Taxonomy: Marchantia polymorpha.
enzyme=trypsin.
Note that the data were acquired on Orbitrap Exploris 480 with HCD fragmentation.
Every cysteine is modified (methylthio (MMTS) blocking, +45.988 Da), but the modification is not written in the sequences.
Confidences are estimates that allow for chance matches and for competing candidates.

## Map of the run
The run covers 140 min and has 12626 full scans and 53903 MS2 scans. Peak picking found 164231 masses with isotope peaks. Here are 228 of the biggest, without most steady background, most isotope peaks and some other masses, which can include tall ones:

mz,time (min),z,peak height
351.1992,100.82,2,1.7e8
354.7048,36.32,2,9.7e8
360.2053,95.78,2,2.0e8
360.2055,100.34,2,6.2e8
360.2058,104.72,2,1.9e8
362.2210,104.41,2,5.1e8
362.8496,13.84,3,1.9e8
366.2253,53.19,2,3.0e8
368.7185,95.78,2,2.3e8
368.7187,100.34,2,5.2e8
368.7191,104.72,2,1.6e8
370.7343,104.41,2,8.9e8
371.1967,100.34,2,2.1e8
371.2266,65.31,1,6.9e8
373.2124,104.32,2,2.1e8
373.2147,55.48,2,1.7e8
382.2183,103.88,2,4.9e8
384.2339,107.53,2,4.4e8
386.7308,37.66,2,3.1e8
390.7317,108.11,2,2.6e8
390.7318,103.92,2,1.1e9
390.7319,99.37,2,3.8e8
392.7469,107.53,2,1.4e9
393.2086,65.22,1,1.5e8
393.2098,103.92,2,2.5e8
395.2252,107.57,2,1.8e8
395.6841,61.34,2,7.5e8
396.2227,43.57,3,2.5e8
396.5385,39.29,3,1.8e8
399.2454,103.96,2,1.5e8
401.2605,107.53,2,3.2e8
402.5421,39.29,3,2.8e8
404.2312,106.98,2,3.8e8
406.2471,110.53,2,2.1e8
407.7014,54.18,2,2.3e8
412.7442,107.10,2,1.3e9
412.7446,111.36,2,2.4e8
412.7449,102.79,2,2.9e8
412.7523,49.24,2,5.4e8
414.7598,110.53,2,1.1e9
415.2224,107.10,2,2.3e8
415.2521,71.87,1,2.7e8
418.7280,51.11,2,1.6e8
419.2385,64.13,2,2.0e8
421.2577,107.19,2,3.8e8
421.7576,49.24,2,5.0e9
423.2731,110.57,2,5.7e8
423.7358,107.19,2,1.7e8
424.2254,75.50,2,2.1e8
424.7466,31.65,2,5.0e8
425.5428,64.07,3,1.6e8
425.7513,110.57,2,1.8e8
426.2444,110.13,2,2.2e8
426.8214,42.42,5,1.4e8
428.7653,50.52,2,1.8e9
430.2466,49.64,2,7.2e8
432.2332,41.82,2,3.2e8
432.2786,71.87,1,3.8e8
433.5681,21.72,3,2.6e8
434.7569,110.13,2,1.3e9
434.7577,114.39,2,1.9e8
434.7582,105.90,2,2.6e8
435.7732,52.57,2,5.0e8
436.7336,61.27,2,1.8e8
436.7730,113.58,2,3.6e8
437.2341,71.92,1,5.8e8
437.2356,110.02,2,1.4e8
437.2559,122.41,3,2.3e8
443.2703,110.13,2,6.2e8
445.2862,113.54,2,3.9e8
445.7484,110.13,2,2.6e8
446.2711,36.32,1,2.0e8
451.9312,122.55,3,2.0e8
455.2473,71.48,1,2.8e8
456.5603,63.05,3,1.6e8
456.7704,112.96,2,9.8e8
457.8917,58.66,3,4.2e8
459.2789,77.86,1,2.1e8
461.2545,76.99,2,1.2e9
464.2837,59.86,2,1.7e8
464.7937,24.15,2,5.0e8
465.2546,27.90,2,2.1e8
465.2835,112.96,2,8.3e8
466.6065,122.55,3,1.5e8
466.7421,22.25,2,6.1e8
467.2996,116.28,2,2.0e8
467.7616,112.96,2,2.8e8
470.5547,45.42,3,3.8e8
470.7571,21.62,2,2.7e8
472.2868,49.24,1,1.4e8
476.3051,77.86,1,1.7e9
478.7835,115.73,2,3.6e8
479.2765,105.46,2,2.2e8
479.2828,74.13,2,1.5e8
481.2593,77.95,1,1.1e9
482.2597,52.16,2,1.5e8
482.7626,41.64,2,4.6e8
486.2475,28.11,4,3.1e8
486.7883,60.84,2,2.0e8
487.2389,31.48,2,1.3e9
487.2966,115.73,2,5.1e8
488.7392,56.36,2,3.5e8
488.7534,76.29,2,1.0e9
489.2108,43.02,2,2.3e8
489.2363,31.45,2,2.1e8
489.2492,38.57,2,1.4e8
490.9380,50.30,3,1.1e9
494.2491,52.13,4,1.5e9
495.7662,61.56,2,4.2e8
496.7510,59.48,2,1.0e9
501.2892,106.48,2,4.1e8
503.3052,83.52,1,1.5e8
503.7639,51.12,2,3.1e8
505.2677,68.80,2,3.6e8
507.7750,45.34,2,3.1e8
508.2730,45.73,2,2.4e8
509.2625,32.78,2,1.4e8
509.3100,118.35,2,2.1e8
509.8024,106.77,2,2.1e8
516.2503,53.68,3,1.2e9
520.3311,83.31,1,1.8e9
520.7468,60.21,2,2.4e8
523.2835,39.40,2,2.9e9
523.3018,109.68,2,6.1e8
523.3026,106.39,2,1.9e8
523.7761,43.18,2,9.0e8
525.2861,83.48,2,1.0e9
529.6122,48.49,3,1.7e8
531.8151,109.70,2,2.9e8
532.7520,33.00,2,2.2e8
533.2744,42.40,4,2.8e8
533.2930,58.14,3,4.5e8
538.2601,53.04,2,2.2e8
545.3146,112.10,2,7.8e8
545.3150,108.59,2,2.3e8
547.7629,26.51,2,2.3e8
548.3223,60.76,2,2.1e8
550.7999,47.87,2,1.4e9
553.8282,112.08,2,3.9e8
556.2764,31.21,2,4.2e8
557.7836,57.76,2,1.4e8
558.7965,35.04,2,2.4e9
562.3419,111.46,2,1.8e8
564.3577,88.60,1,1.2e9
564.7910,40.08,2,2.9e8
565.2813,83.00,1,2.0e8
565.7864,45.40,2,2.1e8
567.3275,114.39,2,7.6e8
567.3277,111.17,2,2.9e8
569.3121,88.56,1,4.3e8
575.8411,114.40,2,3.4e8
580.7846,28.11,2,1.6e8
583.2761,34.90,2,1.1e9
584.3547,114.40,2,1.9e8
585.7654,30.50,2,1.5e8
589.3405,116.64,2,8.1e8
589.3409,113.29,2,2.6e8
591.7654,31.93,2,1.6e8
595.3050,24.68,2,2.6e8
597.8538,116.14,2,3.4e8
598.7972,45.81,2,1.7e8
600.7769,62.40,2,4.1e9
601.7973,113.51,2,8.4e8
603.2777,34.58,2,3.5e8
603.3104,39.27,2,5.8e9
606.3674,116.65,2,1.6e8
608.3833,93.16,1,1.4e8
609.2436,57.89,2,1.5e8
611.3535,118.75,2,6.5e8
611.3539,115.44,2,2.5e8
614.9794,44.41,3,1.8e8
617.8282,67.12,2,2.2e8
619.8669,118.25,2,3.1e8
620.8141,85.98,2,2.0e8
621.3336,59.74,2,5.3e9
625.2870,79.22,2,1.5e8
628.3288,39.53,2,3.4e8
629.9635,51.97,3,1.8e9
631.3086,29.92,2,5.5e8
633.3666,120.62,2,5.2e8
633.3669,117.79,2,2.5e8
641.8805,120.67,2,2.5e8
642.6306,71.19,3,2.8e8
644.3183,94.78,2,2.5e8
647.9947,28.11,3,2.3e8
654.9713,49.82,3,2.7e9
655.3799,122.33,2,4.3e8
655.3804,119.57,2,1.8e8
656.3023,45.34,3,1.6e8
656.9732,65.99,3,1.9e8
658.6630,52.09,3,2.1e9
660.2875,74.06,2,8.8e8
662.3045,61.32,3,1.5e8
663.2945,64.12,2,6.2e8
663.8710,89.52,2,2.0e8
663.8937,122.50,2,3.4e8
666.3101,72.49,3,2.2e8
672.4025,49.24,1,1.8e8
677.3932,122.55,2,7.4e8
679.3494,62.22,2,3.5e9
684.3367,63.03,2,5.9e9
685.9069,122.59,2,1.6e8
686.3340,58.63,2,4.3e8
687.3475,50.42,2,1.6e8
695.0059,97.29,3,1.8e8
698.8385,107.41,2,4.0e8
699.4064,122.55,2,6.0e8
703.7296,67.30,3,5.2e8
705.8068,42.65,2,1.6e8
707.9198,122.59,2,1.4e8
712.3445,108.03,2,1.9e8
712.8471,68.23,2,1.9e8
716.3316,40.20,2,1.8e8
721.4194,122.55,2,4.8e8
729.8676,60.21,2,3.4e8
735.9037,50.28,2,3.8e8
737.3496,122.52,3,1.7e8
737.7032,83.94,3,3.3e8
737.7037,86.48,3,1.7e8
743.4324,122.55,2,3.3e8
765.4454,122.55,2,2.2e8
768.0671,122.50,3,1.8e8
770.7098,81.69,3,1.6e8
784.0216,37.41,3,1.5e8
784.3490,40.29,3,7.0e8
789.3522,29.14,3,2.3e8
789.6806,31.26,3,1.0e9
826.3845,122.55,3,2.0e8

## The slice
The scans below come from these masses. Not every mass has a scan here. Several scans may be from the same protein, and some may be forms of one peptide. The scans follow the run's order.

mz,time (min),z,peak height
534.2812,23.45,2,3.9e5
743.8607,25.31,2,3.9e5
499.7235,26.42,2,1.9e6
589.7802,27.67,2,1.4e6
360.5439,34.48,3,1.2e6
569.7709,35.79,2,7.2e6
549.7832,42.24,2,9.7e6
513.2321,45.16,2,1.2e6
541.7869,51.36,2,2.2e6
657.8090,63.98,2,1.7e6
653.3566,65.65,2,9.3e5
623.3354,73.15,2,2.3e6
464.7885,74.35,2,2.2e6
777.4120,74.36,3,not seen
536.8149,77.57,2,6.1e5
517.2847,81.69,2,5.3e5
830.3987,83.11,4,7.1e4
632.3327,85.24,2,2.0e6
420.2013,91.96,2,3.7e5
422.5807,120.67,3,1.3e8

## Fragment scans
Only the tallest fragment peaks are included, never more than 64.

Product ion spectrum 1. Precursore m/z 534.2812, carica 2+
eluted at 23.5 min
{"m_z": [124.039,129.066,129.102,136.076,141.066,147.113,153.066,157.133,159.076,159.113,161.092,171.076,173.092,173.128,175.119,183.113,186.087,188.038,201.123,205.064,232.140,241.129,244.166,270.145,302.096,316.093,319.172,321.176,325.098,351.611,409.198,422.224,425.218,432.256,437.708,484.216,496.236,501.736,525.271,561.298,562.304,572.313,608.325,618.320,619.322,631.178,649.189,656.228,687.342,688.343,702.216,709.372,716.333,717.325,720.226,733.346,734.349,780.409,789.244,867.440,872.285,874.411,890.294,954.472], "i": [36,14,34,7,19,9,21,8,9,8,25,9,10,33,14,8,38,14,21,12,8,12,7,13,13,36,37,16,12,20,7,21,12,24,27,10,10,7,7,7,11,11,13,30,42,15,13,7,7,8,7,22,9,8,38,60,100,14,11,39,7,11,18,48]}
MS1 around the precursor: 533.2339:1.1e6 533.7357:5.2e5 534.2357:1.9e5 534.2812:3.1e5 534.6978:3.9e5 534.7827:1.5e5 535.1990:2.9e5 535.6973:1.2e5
Peptide call: ISSATSVTSSK (0.99)
Ions assigned: 147.113 -> y1; 321.176 -> y3; 422.224 -> y4; 608.325 -> y6; 709.372 -> y7; 780.409 -> y8; 867.440 -> y9; 954.472 -> y10; 201.123 -> b2; 129.102 -> y1-H2O; 425.218 -> y9-H2O++; 183.113 -> b2-H2O; 270.145 -> b3-H2O; 173.128 -> a2; 525.271 -> prec-H2O++

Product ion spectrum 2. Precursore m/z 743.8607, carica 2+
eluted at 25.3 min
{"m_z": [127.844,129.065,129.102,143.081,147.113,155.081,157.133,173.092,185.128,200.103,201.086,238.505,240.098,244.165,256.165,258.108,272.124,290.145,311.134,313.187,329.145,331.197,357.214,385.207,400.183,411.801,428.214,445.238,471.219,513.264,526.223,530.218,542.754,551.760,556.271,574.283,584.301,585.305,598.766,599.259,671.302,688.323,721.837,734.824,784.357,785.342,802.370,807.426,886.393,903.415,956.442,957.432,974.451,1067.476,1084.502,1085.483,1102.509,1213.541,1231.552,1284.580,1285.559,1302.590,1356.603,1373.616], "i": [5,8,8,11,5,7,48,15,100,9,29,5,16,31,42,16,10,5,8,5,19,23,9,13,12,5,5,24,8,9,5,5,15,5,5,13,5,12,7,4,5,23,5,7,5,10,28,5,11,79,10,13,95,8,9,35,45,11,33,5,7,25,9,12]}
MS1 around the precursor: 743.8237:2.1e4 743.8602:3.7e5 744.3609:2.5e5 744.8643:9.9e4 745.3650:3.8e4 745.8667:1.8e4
Peptide call: IAAEQATNNENSPK (0.99)
Ions assigned: 147.113 -> y1; 244.165 -> y2; 331.197 -> y3; 445.238 -> y4; 574.283 -> y5; 688.323 -> y6; 802.370 -> y7; 903.415 -> y8; 974.451 -> y9; 1102.509 -> y10; 551.760 -> y10++; 1231.552 -> y11; 1302.590 -> y12; 1373.616 -> y13; 185.128 -> b2; 256.165 -> b3; 385.207 -> b4; 513.264 -> b5; 584.301 -> b6; 129.102 -> y1-H2O; 313.187 -> y3-H2O; 428.214 -> y4-NH3; 556.271 -> y5-H2O; 671.302 -> y6-NH3; 784.357 -> y7-H2O; 785.342 -> y7-NH3; 886.393 -> y8-NH3; 956.442 -> y9-H2O; 957.432 -> y9-NH3; 1084.502 -> y10-H2O; 1085.483 -> y10-NH3; 542.754 -> y10-H2O++; 1213.541 -> y11-H2O; 1284.580 -> y12-H2O; 1285.559 -> y12-NH3; 1356.603 -> y13-NH3; 157.133 -> a2; 357.214 -> a4; 143.081 -> internal-AA; 155.081 -> internal-AT-H2O; 173.092 -> internal-AT; 200.103 -> internal-QA; 201.086 -> internal-AE; 240.098 -> internal-EQ-H2O; 258.108 -> internal-EQ; 272.124 -> internal-AAE; 311.134 -> internal-AEQ-H2O; 329.145 -> internal-AEQ; 400.183 -> internal-AAEQ

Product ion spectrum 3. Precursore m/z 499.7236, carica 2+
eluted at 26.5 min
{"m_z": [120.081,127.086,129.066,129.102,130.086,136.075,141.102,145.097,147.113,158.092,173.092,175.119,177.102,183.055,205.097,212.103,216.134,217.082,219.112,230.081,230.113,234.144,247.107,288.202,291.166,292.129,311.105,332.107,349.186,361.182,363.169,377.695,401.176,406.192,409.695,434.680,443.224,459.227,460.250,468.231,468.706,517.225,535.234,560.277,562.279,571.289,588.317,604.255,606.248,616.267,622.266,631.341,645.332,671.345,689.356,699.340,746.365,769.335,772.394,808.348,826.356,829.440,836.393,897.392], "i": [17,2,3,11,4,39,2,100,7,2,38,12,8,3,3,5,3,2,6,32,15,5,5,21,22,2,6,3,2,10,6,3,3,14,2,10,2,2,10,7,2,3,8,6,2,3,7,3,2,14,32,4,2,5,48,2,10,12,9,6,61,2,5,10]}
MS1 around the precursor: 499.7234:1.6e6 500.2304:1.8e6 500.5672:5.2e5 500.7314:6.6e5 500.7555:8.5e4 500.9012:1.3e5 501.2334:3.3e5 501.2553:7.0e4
Peptide call: TAGFSEDGSK (0.99)
Ions assigned: 147.113 -> y1; 234.144 -> y2; 291.166 -> y3; 406.192 -> y4; 535.234 -> y5; 622.266 -> y6; 769.335 -> y7; 826.356 -> y8; 897.392 -> y9; 173.092 -> b2; 230.113 -> b3; 129.102 -> y1-H2O; 130.086 -> y1-NH3; 216.134 -> y2-H2O; 517.225 -> y5-H2O; 604.255 -> y6-H2O; 808.348 -> y8-H2O; 212.103 -> b3-H2O; 145.097 -> a2; 129.066 -> internal-AG; 177.102 -> internal-GF-CO; 205.097 -> internal-GF; 217.082 -> internal-SE; 292.129 -> internal-GFS; 332.107 -> internal-SED; 120.081 -> imm(F)
Likely also present: YM(+15.99)TQVGER (2+), giving 175.119 -> y1; 311.105 -> b2; 361.182 -> y3; 460.250 -> y4; 689.356 -> y6; 836.393 -> y7

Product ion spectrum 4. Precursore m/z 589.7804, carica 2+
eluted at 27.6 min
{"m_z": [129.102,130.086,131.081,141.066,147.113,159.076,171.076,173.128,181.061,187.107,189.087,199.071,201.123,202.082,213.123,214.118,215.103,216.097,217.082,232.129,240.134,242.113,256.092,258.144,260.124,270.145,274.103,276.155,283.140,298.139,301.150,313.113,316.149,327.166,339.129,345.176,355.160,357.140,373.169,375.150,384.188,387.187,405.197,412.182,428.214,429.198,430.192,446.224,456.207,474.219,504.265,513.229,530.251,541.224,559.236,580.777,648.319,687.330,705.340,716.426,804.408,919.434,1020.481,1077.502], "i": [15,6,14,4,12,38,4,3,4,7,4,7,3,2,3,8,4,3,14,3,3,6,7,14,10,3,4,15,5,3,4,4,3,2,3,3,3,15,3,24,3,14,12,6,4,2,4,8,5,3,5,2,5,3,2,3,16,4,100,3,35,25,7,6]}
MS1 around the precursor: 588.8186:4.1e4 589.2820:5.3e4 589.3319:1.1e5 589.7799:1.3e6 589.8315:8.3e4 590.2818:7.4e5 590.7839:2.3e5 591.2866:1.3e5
Peptide call: TGTDVGGSVEEK (0.99)
Ions assigned: 147.113 -> y1; 276.155 -> y2; 405.197 -> y3; 504.265 -> y4; 648.319 -> y6; 705.340 -> y7; 804.408 -> y8; 919.434 -> y9; 1020.481 -> y10; 1077.502 -> y11; 159.076 -> b2; 260.124 -> b3; 375.150 -> b4; 474.219 -> b5; 129.102 -> y1-H2O; 130.086 -> y1-NH3; 258.144 -> y2-H2O; 387.187 -> y3-H2O; 316.149 -> y6-NH3++; 687.330 -> y7-H2O; 530.251 -> y11-H2O++; 141.066 -> b2-H2O; 242.113 -> b3-H2O; 357.140 -> b4-H2O; 456.207 -> b5-H2O; 513.229 -> b6-H2O; 131.081 -> a2; 232.129 -> a3; 446.224 -> a5; 580.777 -> prec-H2O++; 187.107 -> internal-SV; 189.087 -> internal-TD-CO; 199.071 -> internal-TD-H2O; 202.082 -> internal-GGS; 214.118 -> internal-VGG; 215.103 -> internal-DV; 217.082 -> internal-TD; 256.092 -> internal-GTD-H2O; 274.103 -> internal-GTD; 301.150 -> internal-VGGS; 373.169 -> internal-GTDV

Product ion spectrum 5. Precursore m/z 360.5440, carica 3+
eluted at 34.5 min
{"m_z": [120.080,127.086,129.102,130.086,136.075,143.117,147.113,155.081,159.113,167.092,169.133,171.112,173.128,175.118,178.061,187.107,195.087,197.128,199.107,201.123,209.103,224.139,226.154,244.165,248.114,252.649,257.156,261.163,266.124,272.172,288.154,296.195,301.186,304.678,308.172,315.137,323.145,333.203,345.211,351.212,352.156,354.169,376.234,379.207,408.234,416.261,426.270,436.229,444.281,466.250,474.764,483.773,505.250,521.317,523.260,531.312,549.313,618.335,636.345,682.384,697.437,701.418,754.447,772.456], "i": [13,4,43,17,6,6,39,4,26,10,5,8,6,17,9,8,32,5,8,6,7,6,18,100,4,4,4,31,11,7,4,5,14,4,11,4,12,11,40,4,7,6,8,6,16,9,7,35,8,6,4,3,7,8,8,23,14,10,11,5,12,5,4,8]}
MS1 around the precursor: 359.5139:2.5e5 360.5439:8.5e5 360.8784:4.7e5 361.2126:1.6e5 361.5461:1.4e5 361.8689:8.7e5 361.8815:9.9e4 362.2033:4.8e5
Peptide call: LGHAGLSVTPK (0.99)
Ions assigned: 147.113 -> y1; 244.165 -> y2; 345.211 -> y3; 444.281 -> y4; 531.312 -> y5; 701.418 -> y7; 351.212 -> y7++; 772.456 -> y8; 483.773 -> y10++; 171.112 -> b2; 308.172 -> b3; 379.207 -> b4; 436.229 -> b5; 549.313 -> b6; 636.345 -> b7; 129.102 -> y1-H2O; 130.086 -> y1-NH3; 226.154 -> y2-H2O; 426.270 -> y4-H2O; 257.156 -> y5-H2O++; 754.447 -> y8-H2O; 474.764 -> y10-H2O++; 618.335 -> b7-H2O; 143.117 -> a2; 408.234 -> a5; 521.317 -> a6; 159.113 -> internal-SV-CO; 167.092 -> internal-GH-CO; 173.128 -> internal-LS-CO; 187.107 -> internal-SV; 195.087 -> internal-GH; 199.107 -> internal-TP; 201.123 -> internal-LS; 209.103 -> internal-HA; 266.124 -> internal-GHA; 288.154 -> internal-SVT; 323.145 -> internal-GHAG

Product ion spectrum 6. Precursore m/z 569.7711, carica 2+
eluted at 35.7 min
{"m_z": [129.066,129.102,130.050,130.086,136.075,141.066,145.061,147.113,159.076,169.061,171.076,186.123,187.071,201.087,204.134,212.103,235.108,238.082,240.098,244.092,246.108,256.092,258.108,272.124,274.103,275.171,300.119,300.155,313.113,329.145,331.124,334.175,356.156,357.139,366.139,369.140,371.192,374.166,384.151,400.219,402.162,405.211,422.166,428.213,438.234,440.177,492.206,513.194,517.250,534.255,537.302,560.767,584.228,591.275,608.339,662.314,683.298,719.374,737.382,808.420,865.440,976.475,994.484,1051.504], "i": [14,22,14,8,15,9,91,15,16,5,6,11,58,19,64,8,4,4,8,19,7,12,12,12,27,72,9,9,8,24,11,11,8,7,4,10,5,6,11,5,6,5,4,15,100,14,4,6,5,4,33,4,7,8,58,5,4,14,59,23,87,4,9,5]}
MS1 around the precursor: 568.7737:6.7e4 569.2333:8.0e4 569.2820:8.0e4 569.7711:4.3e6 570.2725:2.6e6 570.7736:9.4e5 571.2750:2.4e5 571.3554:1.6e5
Peptide call: SGEGAEAVYAGK (0.99)
Ions assigned: 147.113 -> y1; 204.134 -> y2; 275.171 -> y3; 438.234 -> y4; 537.302 -> y5; 608.339 -> y6; 737.382 -> y7; 808.420 -> y8; 865.440 -> y9; 994.484 -> y10; 1051.504 -> y11; 145.061 -> b2; 274.103 -> b3; 331.124 -> b4; 402.162 -> b5; 129.102 -> y1-H2O; 130.086 -> y1-NH3; 186.123 -> y2-H2O; 719.374 -> y7-H2O; 976.475 -> y10-H2O; 517.250 -> y11-H2O++; 256.092 -> b3-H2O; 313.113 -> b4-H2O; 384.151 -> b5-H2O; 513.194 -> b6-H2O; 584.228 -> b7-H2O; 683.298 -> b8-H2O; 246.108 -> a3; 374.166 -> a5; 560.767 -> prec-H2O++; 129.066 -> internal-GA; 159.076 -> internal-GE-CO; 169.061 -> internal-GE-H2O; 187.071 -> internal-GE; 201.087 -> internal-AE; 235.108 -> internal-YA; 240.098 -> internal-EGA-H2O; 244.092 -> internal-GEG; 258.108 -> internal-EGA; 272.124 -> internal-AEA; 300.155 -> internal-EAV; 329.145 -> internal-GAEA; 334.175 -> internal-AVY; 371.192 -> internal-AEAV; 405.211 -> internal-AVYA; 136.075 -> imm(Y)

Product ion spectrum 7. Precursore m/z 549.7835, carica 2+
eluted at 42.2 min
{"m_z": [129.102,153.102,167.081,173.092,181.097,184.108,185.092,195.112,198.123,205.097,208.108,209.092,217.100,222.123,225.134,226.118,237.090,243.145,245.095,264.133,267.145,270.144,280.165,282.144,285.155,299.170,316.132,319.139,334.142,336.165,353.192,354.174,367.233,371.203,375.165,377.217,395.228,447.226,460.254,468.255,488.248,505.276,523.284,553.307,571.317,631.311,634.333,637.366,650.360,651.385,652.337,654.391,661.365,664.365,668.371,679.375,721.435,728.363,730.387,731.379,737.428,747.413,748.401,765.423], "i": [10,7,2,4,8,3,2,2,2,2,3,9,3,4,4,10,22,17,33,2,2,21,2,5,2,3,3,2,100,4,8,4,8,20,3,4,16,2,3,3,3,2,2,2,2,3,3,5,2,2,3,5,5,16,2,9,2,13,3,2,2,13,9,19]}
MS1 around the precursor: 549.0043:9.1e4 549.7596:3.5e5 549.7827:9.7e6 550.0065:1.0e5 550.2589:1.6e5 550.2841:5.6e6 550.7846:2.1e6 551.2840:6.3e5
Peptide call: NKQPPSIPM(+15.99)A (0.99)
Ions assigned: 237.090 -> y2; 334.142 -> y3; 447.226 -> y4; 631.311 -> y6; 728.363 -> y7; 243.145 -> b2; 371.203 -> b3; 468.255 -> b4; 652.337 -> b6; 765.423 -> b7; 173.092 -> y2-CH4SO; 270.144 -> y3-CH4SO; 316.132 -> y3-H2O; 664.365 -> y7-CH4SO; 225.134 -> b2-H2O; 226.118 -> b2-NH3; 353.192 -> b3-H2O; 354.174 -> b3-NH3; 634.333 -> b6-H2O; 747.413 -> b7-H2O; 748.401 -> b7-NH3; 737.428 -> a7; 167.081 -> internal-PS-H2O; 185.092 -> internal-PS; 195.112 -> internal-PP; 217.100 -> internal-PM(+15.99)-CO; 245.095 -> internal-PM(+15.99); 264.133 -> internal-PPS-H2O; 282.144 -> internal-PPS; 395.228 -> internal-PPSI

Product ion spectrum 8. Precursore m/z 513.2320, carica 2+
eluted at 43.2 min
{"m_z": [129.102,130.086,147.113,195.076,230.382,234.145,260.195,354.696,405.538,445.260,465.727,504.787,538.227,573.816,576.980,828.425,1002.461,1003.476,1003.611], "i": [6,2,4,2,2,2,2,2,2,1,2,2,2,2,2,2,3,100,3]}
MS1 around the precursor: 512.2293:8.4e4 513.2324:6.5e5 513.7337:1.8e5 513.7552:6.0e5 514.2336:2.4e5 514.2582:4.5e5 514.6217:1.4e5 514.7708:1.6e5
Peptide call: no confident match

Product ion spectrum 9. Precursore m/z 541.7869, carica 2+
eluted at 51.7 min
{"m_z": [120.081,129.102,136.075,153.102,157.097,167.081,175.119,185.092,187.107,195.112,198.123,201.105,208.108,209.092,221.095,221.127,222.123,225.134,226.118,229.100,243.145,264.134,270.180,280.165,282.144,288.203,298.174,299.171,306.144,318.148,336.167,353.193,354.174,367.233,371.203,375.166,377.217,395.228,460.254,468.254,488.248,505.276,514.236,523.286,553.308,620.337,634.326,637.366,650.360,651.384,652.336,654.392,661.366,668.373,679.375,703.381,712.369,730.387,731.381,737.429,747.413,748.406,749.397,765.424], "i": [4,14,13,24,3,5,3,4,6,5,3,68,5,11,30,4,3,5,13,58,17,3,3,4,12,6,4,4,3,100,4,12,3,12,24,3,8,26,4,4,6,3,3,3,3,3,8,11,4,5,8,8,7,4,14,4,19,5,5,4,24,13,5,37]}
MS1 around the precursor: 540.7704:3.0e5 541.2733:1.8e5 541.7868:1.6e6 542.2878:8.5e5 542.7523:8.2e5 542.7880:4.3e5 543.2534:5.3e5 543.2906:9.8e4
Against scan 7, this peptide measures about 15.99 Da lighter. Recurring here: that scan's b2, b3, b4, b6 and b7. Shifted by that mass: that scan's y2 to 221.095, y3 to 318.148, y7 to 712.369.
Peptide call: NKQPPSIPMA (0.99)
Ions assigned: 221.095 -> y2; 318.148 -> y3; 712.369 -> y7; 243.145 -> b2; 371.203 -> b3; 468.254 -> b4; 652.336 -> b6; 765.424 -> b7; 225.134 -> b2-H2O; 226.118 -> b2-NH3; 353.193 -> b3-H2O; 354.174 -> b3-NH3; 634.326 -> b6-H2O; 747.413 -> b7-H2O; 737.429 -> a7; 157.097 -> internal-PS-CO; 167.081 -> internal-PS-H2O; 185.092 -> internal-PS; 195.112 -> internal-PP; 201.105 -> internal-PM-CO; 229.100 -> internal-PM; 264.134 -> internal-PPS-H2O; 280.165 -> internal-PSI-H2O; 282.144 -> internal-PPS; 298.174 -> internal-PSI; 395.228 -> internal-PPSI

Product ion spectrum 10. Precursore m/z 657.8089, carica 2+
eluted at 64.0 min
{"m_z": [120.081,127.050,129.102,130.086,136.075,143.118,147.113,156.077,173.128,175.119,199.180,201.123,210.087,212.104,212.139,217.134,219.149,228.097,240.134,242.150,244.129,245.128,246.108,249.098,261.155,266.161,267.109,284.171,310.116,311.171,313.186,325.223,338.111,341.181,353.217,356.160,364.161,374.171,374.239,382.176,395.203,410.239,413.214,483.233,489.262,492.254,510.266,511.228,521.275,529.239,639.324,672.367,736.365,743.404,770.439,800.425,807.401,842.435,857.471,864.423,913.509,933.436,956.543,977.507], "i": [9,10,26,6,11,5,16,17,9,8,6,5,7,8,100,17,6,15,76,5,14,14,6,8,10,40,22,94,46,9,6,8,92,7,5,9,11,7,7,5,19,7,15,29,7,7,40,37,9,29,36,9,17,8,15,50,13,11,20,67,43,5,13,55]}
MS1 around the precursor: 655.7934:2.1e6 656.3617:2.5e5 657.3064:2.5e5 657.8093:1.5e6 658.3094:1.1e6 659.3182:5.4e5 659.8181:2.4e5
Peptide call: not identified

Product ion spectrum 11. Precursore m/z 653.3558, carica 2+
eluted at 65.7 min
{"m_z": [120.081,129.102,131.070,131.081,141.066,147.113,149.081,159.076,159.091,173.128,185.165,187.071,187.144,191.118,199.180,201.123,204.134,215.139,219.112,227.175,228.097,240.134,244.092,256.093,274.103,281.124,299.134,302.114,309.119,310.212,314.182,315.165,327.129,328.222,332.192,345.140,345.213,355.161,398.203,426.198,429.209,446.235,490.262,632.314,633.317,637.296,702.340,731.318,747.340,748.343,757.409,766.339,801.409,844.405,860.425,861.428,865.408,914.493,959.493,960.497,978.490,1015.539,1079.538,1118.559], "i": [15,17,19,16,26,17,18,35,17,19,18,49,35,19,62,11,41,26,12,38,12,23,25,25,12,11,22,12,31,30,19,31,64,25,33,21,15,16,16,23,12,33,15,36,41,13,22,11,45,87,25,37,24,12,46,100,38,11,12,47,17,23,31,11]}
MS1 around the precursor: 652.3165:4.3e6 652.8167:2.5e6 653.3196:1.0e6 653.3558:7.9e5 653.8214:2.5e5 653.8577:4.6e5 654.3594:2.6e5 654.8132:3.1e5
Peptide call: LLTLVEM(+15.99)SAQGK (0.99)
Ions assigned: 147.113 -> y1; 204.134 -> y2; 332.192 -> y3; 490.262 -> y5; 637.296 -> y6; 766.339 -> y7; 865.408 -> y8; 978.490 -> y9; 1079.538 -> y10; 227.175 -> b2; 328.222 -> b3; 129.102 -> y1-H2O; 314.182 -> y3-H2O; 315.165 -> y3-NH3; 702.340 -> y7-CH4SO; 801.409 -> y8-CH4SO; 914.493 -> y9-CH4SO; 1015.539 -> y10-CH4SO; 310.212 -> b3-H2O; 199.180 -> a2
Likely also present: ADGTVIDWNQGK (2+), giving 187.071 -> b2; 244.092 -> b3; 345.140 -> b4; 446.235 -> y4; 632.314 -> y5; 747.340 -> y6; 860.425 -> y7; 959.493 -> y8

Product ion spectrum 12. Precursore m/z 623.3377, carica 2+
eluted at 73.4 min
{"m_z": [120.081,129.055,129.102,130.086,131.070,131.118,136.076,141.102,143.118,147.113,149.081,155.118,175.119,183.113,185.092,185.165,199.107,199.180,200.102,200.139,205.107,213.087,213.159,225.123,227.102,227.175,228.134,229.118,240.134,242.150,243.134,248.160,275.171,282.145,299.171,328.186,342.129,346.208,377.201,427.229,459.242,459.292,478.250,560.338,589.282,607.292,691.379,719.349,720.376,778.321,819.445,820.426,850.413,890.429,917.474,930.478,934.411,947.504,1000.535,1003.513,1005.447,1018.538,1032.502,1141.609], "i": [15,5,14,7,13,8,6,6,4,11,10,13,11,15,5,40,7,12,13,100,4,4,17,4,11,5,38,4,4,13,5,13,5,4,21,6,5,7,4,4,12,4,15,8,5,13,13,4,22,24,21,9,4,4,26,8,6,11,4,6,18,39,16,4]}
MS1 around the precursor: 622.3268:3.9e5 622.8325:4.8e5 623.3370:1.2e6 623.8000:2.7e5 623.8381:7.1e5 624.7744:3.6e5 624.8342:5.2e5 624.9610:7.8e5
Peptide call: NIAQVIETETK (0.99)
Ions assigned: 147.113 -> y1; 248.160 -> y2; 377.201 -> y3; 478.250 -> y4; 607.292 -> y5; 720.376 -> y6; 819.445 -> y7; 947.504 -> y8; 1018.538 -> y9; 228.134 -> b2; 299.171 -> b3; 427.229 -> b4; 129.102 -> y1-H2O; 130.086 -> y1-NH3; 589.282 -> y5-H2O; 930.478 -> y8-NH3; 1000.535 -> y9-H2O; 282.145 -> b3-NH3; 200.139 -> a2; 185.165 -> internal-VI-CO; 200.102 -> internal-AQ; 213.159 -> internal-VI; 225.123 -> internal-IE-H2O; 243.134 -> internal-IE

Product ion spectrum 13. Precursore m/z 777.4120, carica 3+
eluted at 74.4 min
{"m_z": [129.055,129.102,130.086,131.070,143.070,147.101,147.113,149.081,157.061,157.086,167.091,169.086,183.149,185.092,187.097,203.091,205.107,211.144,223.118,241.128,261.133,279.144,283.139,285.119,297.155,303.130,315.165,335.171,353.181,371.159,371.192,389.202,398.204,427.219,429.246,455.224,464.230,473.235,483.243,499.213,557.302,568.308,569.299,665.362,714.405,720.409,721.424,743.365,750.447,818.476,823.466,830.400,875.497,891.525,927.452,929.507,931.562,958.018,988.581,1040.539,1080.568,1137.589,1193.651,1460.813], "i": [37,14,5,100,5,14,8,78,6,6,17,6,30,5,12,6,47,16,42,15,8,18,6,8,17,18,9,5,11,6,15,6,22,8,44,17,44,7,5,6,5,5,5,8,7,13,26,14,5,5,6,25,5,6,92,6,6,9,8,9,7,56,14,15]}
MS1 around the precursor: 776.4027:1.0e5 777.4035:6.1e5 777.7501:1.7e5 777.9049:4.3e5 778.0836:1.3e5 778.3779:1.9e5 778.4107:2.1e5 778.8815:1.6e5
Peptide call: SSQLGPN(+0.98)GKPLIPLPSGEQPGQK (0.98)
Ions assigned: 147.113 -> y1; 429.246 -> y4; 557.302 -> y5; 743.365 -> y7; 830.400 -> y8; 927.452 -> y9; 464.230 -> y9++; 1040.539 -> y10; 1137.589 -> y11; 569.299 -> y11++; 1460.813 -> y14; 823.466 -> y16++; 929.507 -> y18++; 958.018 -> y19++; 303.130 -> b3; 473.235 -> b5; 1080.568 -> b11; 1193.651 -> b12; 129.102 -> y1-H2O; 130.086 -> y1-NH3; 315.165 -> y3-NH3; 157.061 -> b2-H2O; 285.119 -> b3-H2O; 398.204 -> b4-H2O; 455.224 -> b5-H2O; 183.149 -> internal-PL-CO; 185.092 -> internal-PS; 211.144 -> internal-PL; 283.139 -> internal-QPG; 371.159 -> internal-PSGE; 499.213 -> internal-PSGEQ

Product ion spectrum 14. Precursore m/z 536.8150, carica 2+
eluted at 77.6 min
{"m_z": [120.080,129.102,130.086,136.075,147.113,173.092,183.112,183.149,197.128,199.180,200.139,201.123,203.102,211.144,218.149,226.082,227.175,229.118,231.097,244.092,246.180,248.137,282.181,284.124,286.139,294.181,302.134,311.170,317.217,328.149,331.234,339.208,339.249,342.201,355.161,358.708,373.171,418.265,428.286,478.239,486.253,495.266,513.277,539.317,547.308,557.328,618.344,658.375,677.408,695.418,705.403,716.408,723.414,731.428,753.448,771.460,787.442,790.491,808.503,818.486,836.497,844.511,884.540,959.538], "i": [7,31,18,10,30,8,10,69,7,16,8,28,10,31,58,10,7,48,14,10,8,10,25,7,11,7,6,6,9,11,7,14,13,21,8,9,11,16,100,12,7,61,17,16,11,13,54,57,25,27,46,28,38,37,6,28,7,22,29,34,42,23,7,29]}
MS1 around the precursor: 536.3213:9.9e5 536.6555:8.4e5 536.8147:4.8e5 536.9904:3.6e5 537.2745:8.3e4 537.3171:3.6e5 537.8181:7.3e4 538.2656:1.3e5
Peptide call: IDLLAETAVK (0.99)
Ions assigned: 147.113 -> y1; 246.180 -> y2; 317.217 -> y3; 418.265 -> y4; 547.308 -> y5; 618.344 -> y6; 731.428 -> y7; 844.511 -> y8; 959.538 -> y9; 229.118 -> b2; 342.201 -> b3; 129.102 -> y1-H2O; 130.086 -> y1-NH3; 201.123 -> a2; 284.124 -> internal-AET-H2O; 302.134 -> internal-AET; 373.171 -> internal-AETA
Likely also present: ENLRPILLTEPIAK (3+), giving 218.149 -> y2; 244.092 -> b2; 331.234 -> y3; 428.286 -> y4; 513.277 -> b4; 557.328 -> y5; 658.375 -> y6; 723.414 -> b6; 771.460 -> y7; 836.497 -> b7; 884.540 -> y8

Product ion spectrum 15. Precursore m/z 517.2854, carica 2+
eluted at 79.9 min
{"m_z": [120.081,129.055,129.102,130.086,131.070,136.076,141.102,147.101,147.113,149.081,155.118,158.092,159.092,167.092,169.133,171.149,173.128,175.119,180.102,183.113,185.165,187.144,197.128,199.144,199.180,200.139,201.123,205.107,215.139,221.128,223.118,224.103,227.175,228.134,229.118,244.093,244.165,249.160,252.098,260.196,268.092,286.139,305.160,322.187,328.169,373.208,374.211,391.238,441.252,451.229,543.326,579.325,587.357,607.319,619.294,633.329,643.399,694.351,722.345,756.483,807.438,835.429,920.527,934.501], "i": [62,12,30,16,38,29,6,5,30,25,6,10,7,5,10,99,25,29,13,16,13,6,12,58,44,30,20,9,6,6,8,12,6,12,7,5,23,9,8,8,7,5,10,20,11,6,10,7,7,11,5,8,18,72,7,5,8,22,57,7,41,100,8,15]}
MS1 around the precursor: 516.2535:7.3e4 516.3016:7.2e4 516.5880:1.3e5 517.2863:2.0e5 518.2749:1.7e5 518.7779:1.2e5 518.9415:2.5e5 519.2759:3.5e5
Peptide call: VVLDGVEFR (0.99)
Ions assigned: 175.119 -> y1; 322.187 -> y2; 451.229 -> y3; 607.319 -> y5; 722.345 -> y6; 835.429 -> y7; 934.501 -> y8; 199.144 -> b2; 158.092 -> y1-NH3; 305.160 -> y2-NH3; 171.149 -> a2; 201.123 -> internal-LD-CO; 229.118 -> internal-LD; 286.139 -> internal-LDG; 120.081 -> imm(F)

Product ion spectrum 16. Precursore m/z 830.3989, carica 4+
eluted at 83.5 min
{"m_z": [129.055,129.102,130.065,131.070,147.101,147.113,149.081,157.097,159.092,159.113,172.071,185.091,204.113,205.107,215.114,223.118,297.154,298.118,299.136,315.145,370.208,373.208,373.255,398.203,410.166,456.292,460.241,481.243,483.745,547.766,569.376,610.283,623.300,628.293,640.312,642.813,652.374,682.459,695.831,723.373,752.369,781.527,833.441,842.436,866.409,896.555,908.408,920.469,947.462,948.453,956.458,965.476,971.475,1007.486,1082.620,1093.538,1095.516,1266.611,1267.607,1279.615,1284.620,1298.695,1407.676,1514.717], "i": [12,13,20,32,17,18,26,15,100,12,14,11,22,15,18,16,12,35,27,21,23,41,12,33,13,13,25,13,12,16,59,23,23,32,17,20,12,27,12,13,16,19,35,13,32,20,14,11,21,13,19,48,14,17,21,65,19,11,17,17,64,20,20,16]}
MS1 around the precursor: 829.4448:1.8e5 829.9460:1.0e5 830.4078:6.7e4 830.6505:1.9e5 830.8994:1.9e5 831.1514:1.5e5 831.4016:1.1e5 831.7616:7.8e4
Peptide call: not identified

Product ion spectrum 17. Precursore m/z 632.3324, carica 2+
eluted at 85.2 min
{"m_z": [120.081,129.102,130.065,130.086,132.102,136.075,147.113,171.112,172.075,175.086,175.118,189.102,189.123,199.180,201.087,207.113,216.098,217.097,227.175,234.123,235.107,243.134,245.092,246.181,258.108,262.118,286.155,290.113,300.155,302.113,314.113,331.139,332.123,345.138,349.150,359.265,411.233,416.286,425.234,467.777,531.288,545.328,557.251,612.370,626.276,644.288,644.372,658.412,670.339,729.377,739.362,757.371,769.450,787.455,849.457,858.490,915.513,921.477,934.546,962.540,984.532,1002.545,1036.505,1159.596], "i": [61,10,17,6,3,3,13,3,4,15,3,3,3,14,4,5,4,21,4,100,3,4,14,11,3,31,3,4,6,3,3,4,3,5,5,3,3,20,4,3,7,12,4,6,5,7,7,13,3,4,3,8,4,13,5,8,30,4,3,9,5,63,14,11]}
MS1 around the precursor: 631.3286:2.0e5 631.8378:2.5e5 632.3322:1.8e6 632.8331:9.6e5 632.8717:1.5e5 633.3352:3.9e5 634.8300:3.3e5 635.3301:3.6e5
Peptide call: NFSGAELEGLVK (0.99)
Ions assigned: 147.113 -> y1; 246.181 -> y2; 359.265 -> y3; 416.286 -> y4; 545.328 -> y5; 658.412 -> y6; 787.455 -> y7; 858.490 -> y8; 915.513 -> y9; 1002.545 -> y10; 262.118 -> b2; 349.150 -> b3; 129.102 -> y1-H2O; 130.086 -> y1-NH3; 769.450 -> y7-H2O; 984.532 -> y10-H2O; 245.092 -> b2-NH3; 331.139 -> b3-H2O; 332.123 -> b3-NH3; 234.123 -> a2; 171.112 -> internal-GL; 201.087 -> internal-AE; 207.113 -> internal-FS-CO; 216.098 -> internal-SGA; 217.097 -> internal-FS-H2O; 235.107 -> internal-FS; 243.134 -> internal-EL; 258.108 -> internal-GAE; 300.155 -> internal-LEG; 345.138 -> internal-SGAE; 120.081 -> imm(F)

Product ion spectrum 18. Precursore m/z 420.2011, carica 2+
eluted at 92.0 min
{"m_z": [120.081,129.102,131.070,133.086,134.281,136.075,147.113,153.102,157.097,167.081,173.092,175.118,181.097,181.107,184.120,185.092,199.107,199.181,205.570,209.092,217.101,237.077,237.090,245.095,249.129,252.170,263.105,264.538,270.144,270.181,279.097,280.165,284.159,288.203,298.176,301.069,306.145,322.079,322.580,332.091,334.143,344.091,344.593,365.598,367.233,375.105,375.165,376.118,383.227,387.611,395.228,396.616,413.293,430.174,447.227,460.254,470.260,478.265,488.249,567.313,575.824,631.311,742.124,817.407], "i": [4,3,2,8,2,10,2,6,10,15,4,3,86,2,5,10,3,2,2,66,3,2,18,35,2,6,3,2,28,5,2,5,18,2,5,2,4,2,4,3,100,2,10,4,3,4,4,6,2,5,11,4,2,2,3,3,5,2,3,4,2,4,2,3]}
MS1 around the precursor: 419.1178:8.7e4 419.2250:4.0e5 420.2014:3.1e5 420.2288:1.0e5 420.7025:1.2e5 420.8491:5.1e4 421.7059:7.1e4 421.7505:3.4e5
Against scan 7, the neutral mass is about 259.16 Da lighter. Recurring here: scan 7's y2, y3, y4 and y6. Shifted by that mass: that scan's b4 to 209.092 (b2 here).
Peptide call: (-17.03)-QPPSIPM(+15.99)A (0.65)
Ions assigned: 237.090 -> y2; 334.143 -> y3; 447.227 -> y4; 631.311 -> y6; 209.092 -> b2; 306.145 -> b3; 173.092 -> y2-CH4SO; 270.144 -> y3-CH4SO; 383.227 -> y4-CH4SO; 470.260 -> y5-CH4SO; 567.313 -> y6-CH4SO; 375.165 -> b4-H2O; 488.249 -> b5-H2O; 181.097 -> a2; 157.097 -> internal-PS-CO; 167.081 -> internal-PS-H2O; 185.092 -> internal-PS; 217.101 -> internal-PM(+15.99)-CO; 245.095 -> internal-PM(+15.99); 280.165 -> internal-PSI-H2O; 298.176 -> internal-PSI; 395.228 -> internal-PPSI

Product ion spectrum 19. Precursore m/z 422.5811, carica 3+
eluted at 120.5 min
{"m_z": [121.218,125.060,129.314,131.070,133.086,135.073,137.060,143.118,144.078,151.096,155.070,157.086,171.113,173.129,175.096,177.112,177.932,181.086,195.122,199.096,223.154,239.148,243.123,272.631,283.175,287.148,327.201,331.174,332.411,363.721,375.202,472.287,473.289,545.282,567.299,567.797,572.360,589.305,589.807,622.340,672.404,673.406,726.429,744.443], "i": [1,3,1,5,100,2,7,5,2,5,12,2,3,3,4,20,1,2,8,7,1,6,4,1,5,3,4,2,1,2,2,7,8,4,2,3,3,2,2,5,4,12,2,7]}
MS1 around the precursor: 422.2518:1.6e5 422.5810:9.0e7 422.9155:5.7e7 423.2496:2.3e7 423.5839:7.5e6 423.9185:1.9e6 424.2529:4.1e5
Peptide call: no reliable match

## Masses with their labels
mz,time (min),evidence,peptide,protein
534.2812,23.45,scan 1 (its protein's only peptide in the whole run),ISSATSVTSSK,Nuclear pore complex protein Nup214 phenylalanine-glycine (FG) domain-containing protein (A0A176WH17) (rests on one peptide)
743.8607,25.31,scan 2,IAAEQATNNENSPK,Origin recognition complex subunit 1 (A0A176WKH3)
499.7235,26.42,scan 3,TAGFSEDGSK,Uncharacterized protein (A0A176W4G2)
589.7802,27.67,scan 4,TGTDVGGSVEEK,Origin recognition complex subunit 1 (A0A176WKH3)
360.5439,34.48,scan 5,LGHAGLSVTPK,Origin recognition complex subunit 1 (A0A176WKH3)
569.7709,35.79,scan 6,SGEGAEAVYAGK,Vesicle-fusing ATPase (A0AAF6BM07)
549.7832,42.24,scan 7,NKQPPSIPM(+15.99)A,Ammonium transporter (A0A176WD44)
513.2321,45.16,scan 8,unknown,-
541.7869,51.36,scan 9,NKQPPSIPMA,Ammonium transporter (A0A176WD44)
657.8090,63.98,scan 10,unknown,-
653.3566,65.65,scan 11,LLTLVEM(+15.99)SAQGK,Vesicle-fusing ATPase (A0AAF6BM07)
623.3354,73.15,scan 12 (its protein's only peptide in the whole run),NIAQVIETETK,t-SNARE coiled-coil homology domain-containing protein (A0A176W681) (rests on one peptide)
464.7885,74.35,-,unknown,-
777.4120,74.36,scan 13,SSQLGPN(+0.98)GKPLIPLPSGEQPGQK,Exocyst complex component Sec6 (A0AAF6AS71)
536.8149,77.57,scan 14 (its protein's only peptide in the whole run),IDLLAETAVK,Tryptophan synthase (A0A176W176) (rests on one peptide)
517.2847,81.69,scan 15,VVLDGVEFR,Origin recognition complex subunit 1 (A0A176WKH3)
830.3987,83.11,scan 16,unknown,-
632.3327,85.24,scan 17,NFSGAELEGLVK,Vesicle-fusing ATPase (A0AAF6BM07)
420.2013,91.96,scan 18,(-17.03)-QPPSIPM(+15.99)A (uncertain),"Ammonium transporter (A0A176WD44), if the peptide is right"
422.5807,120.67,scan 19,"probably an ethoxylated polymer, one of a series 44.026 Da apart in neutral mass",-

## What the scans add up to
- Scans 2, 4, 5 and 15: 4 peptides of Origin recognition complex subunit 1 (AXG93_4689s1570, A0A176WKH3). These scans cover residues 243-256, 290-312 and 632-640 of its 1343 residues.
- Scans 6, 11 and 17: 3 peptides of Vesicle-fusing ATPase (Mp_6g00330, A0AAF6BM07). These scans cover residues 462-473 and 730-753 of its 770 residues.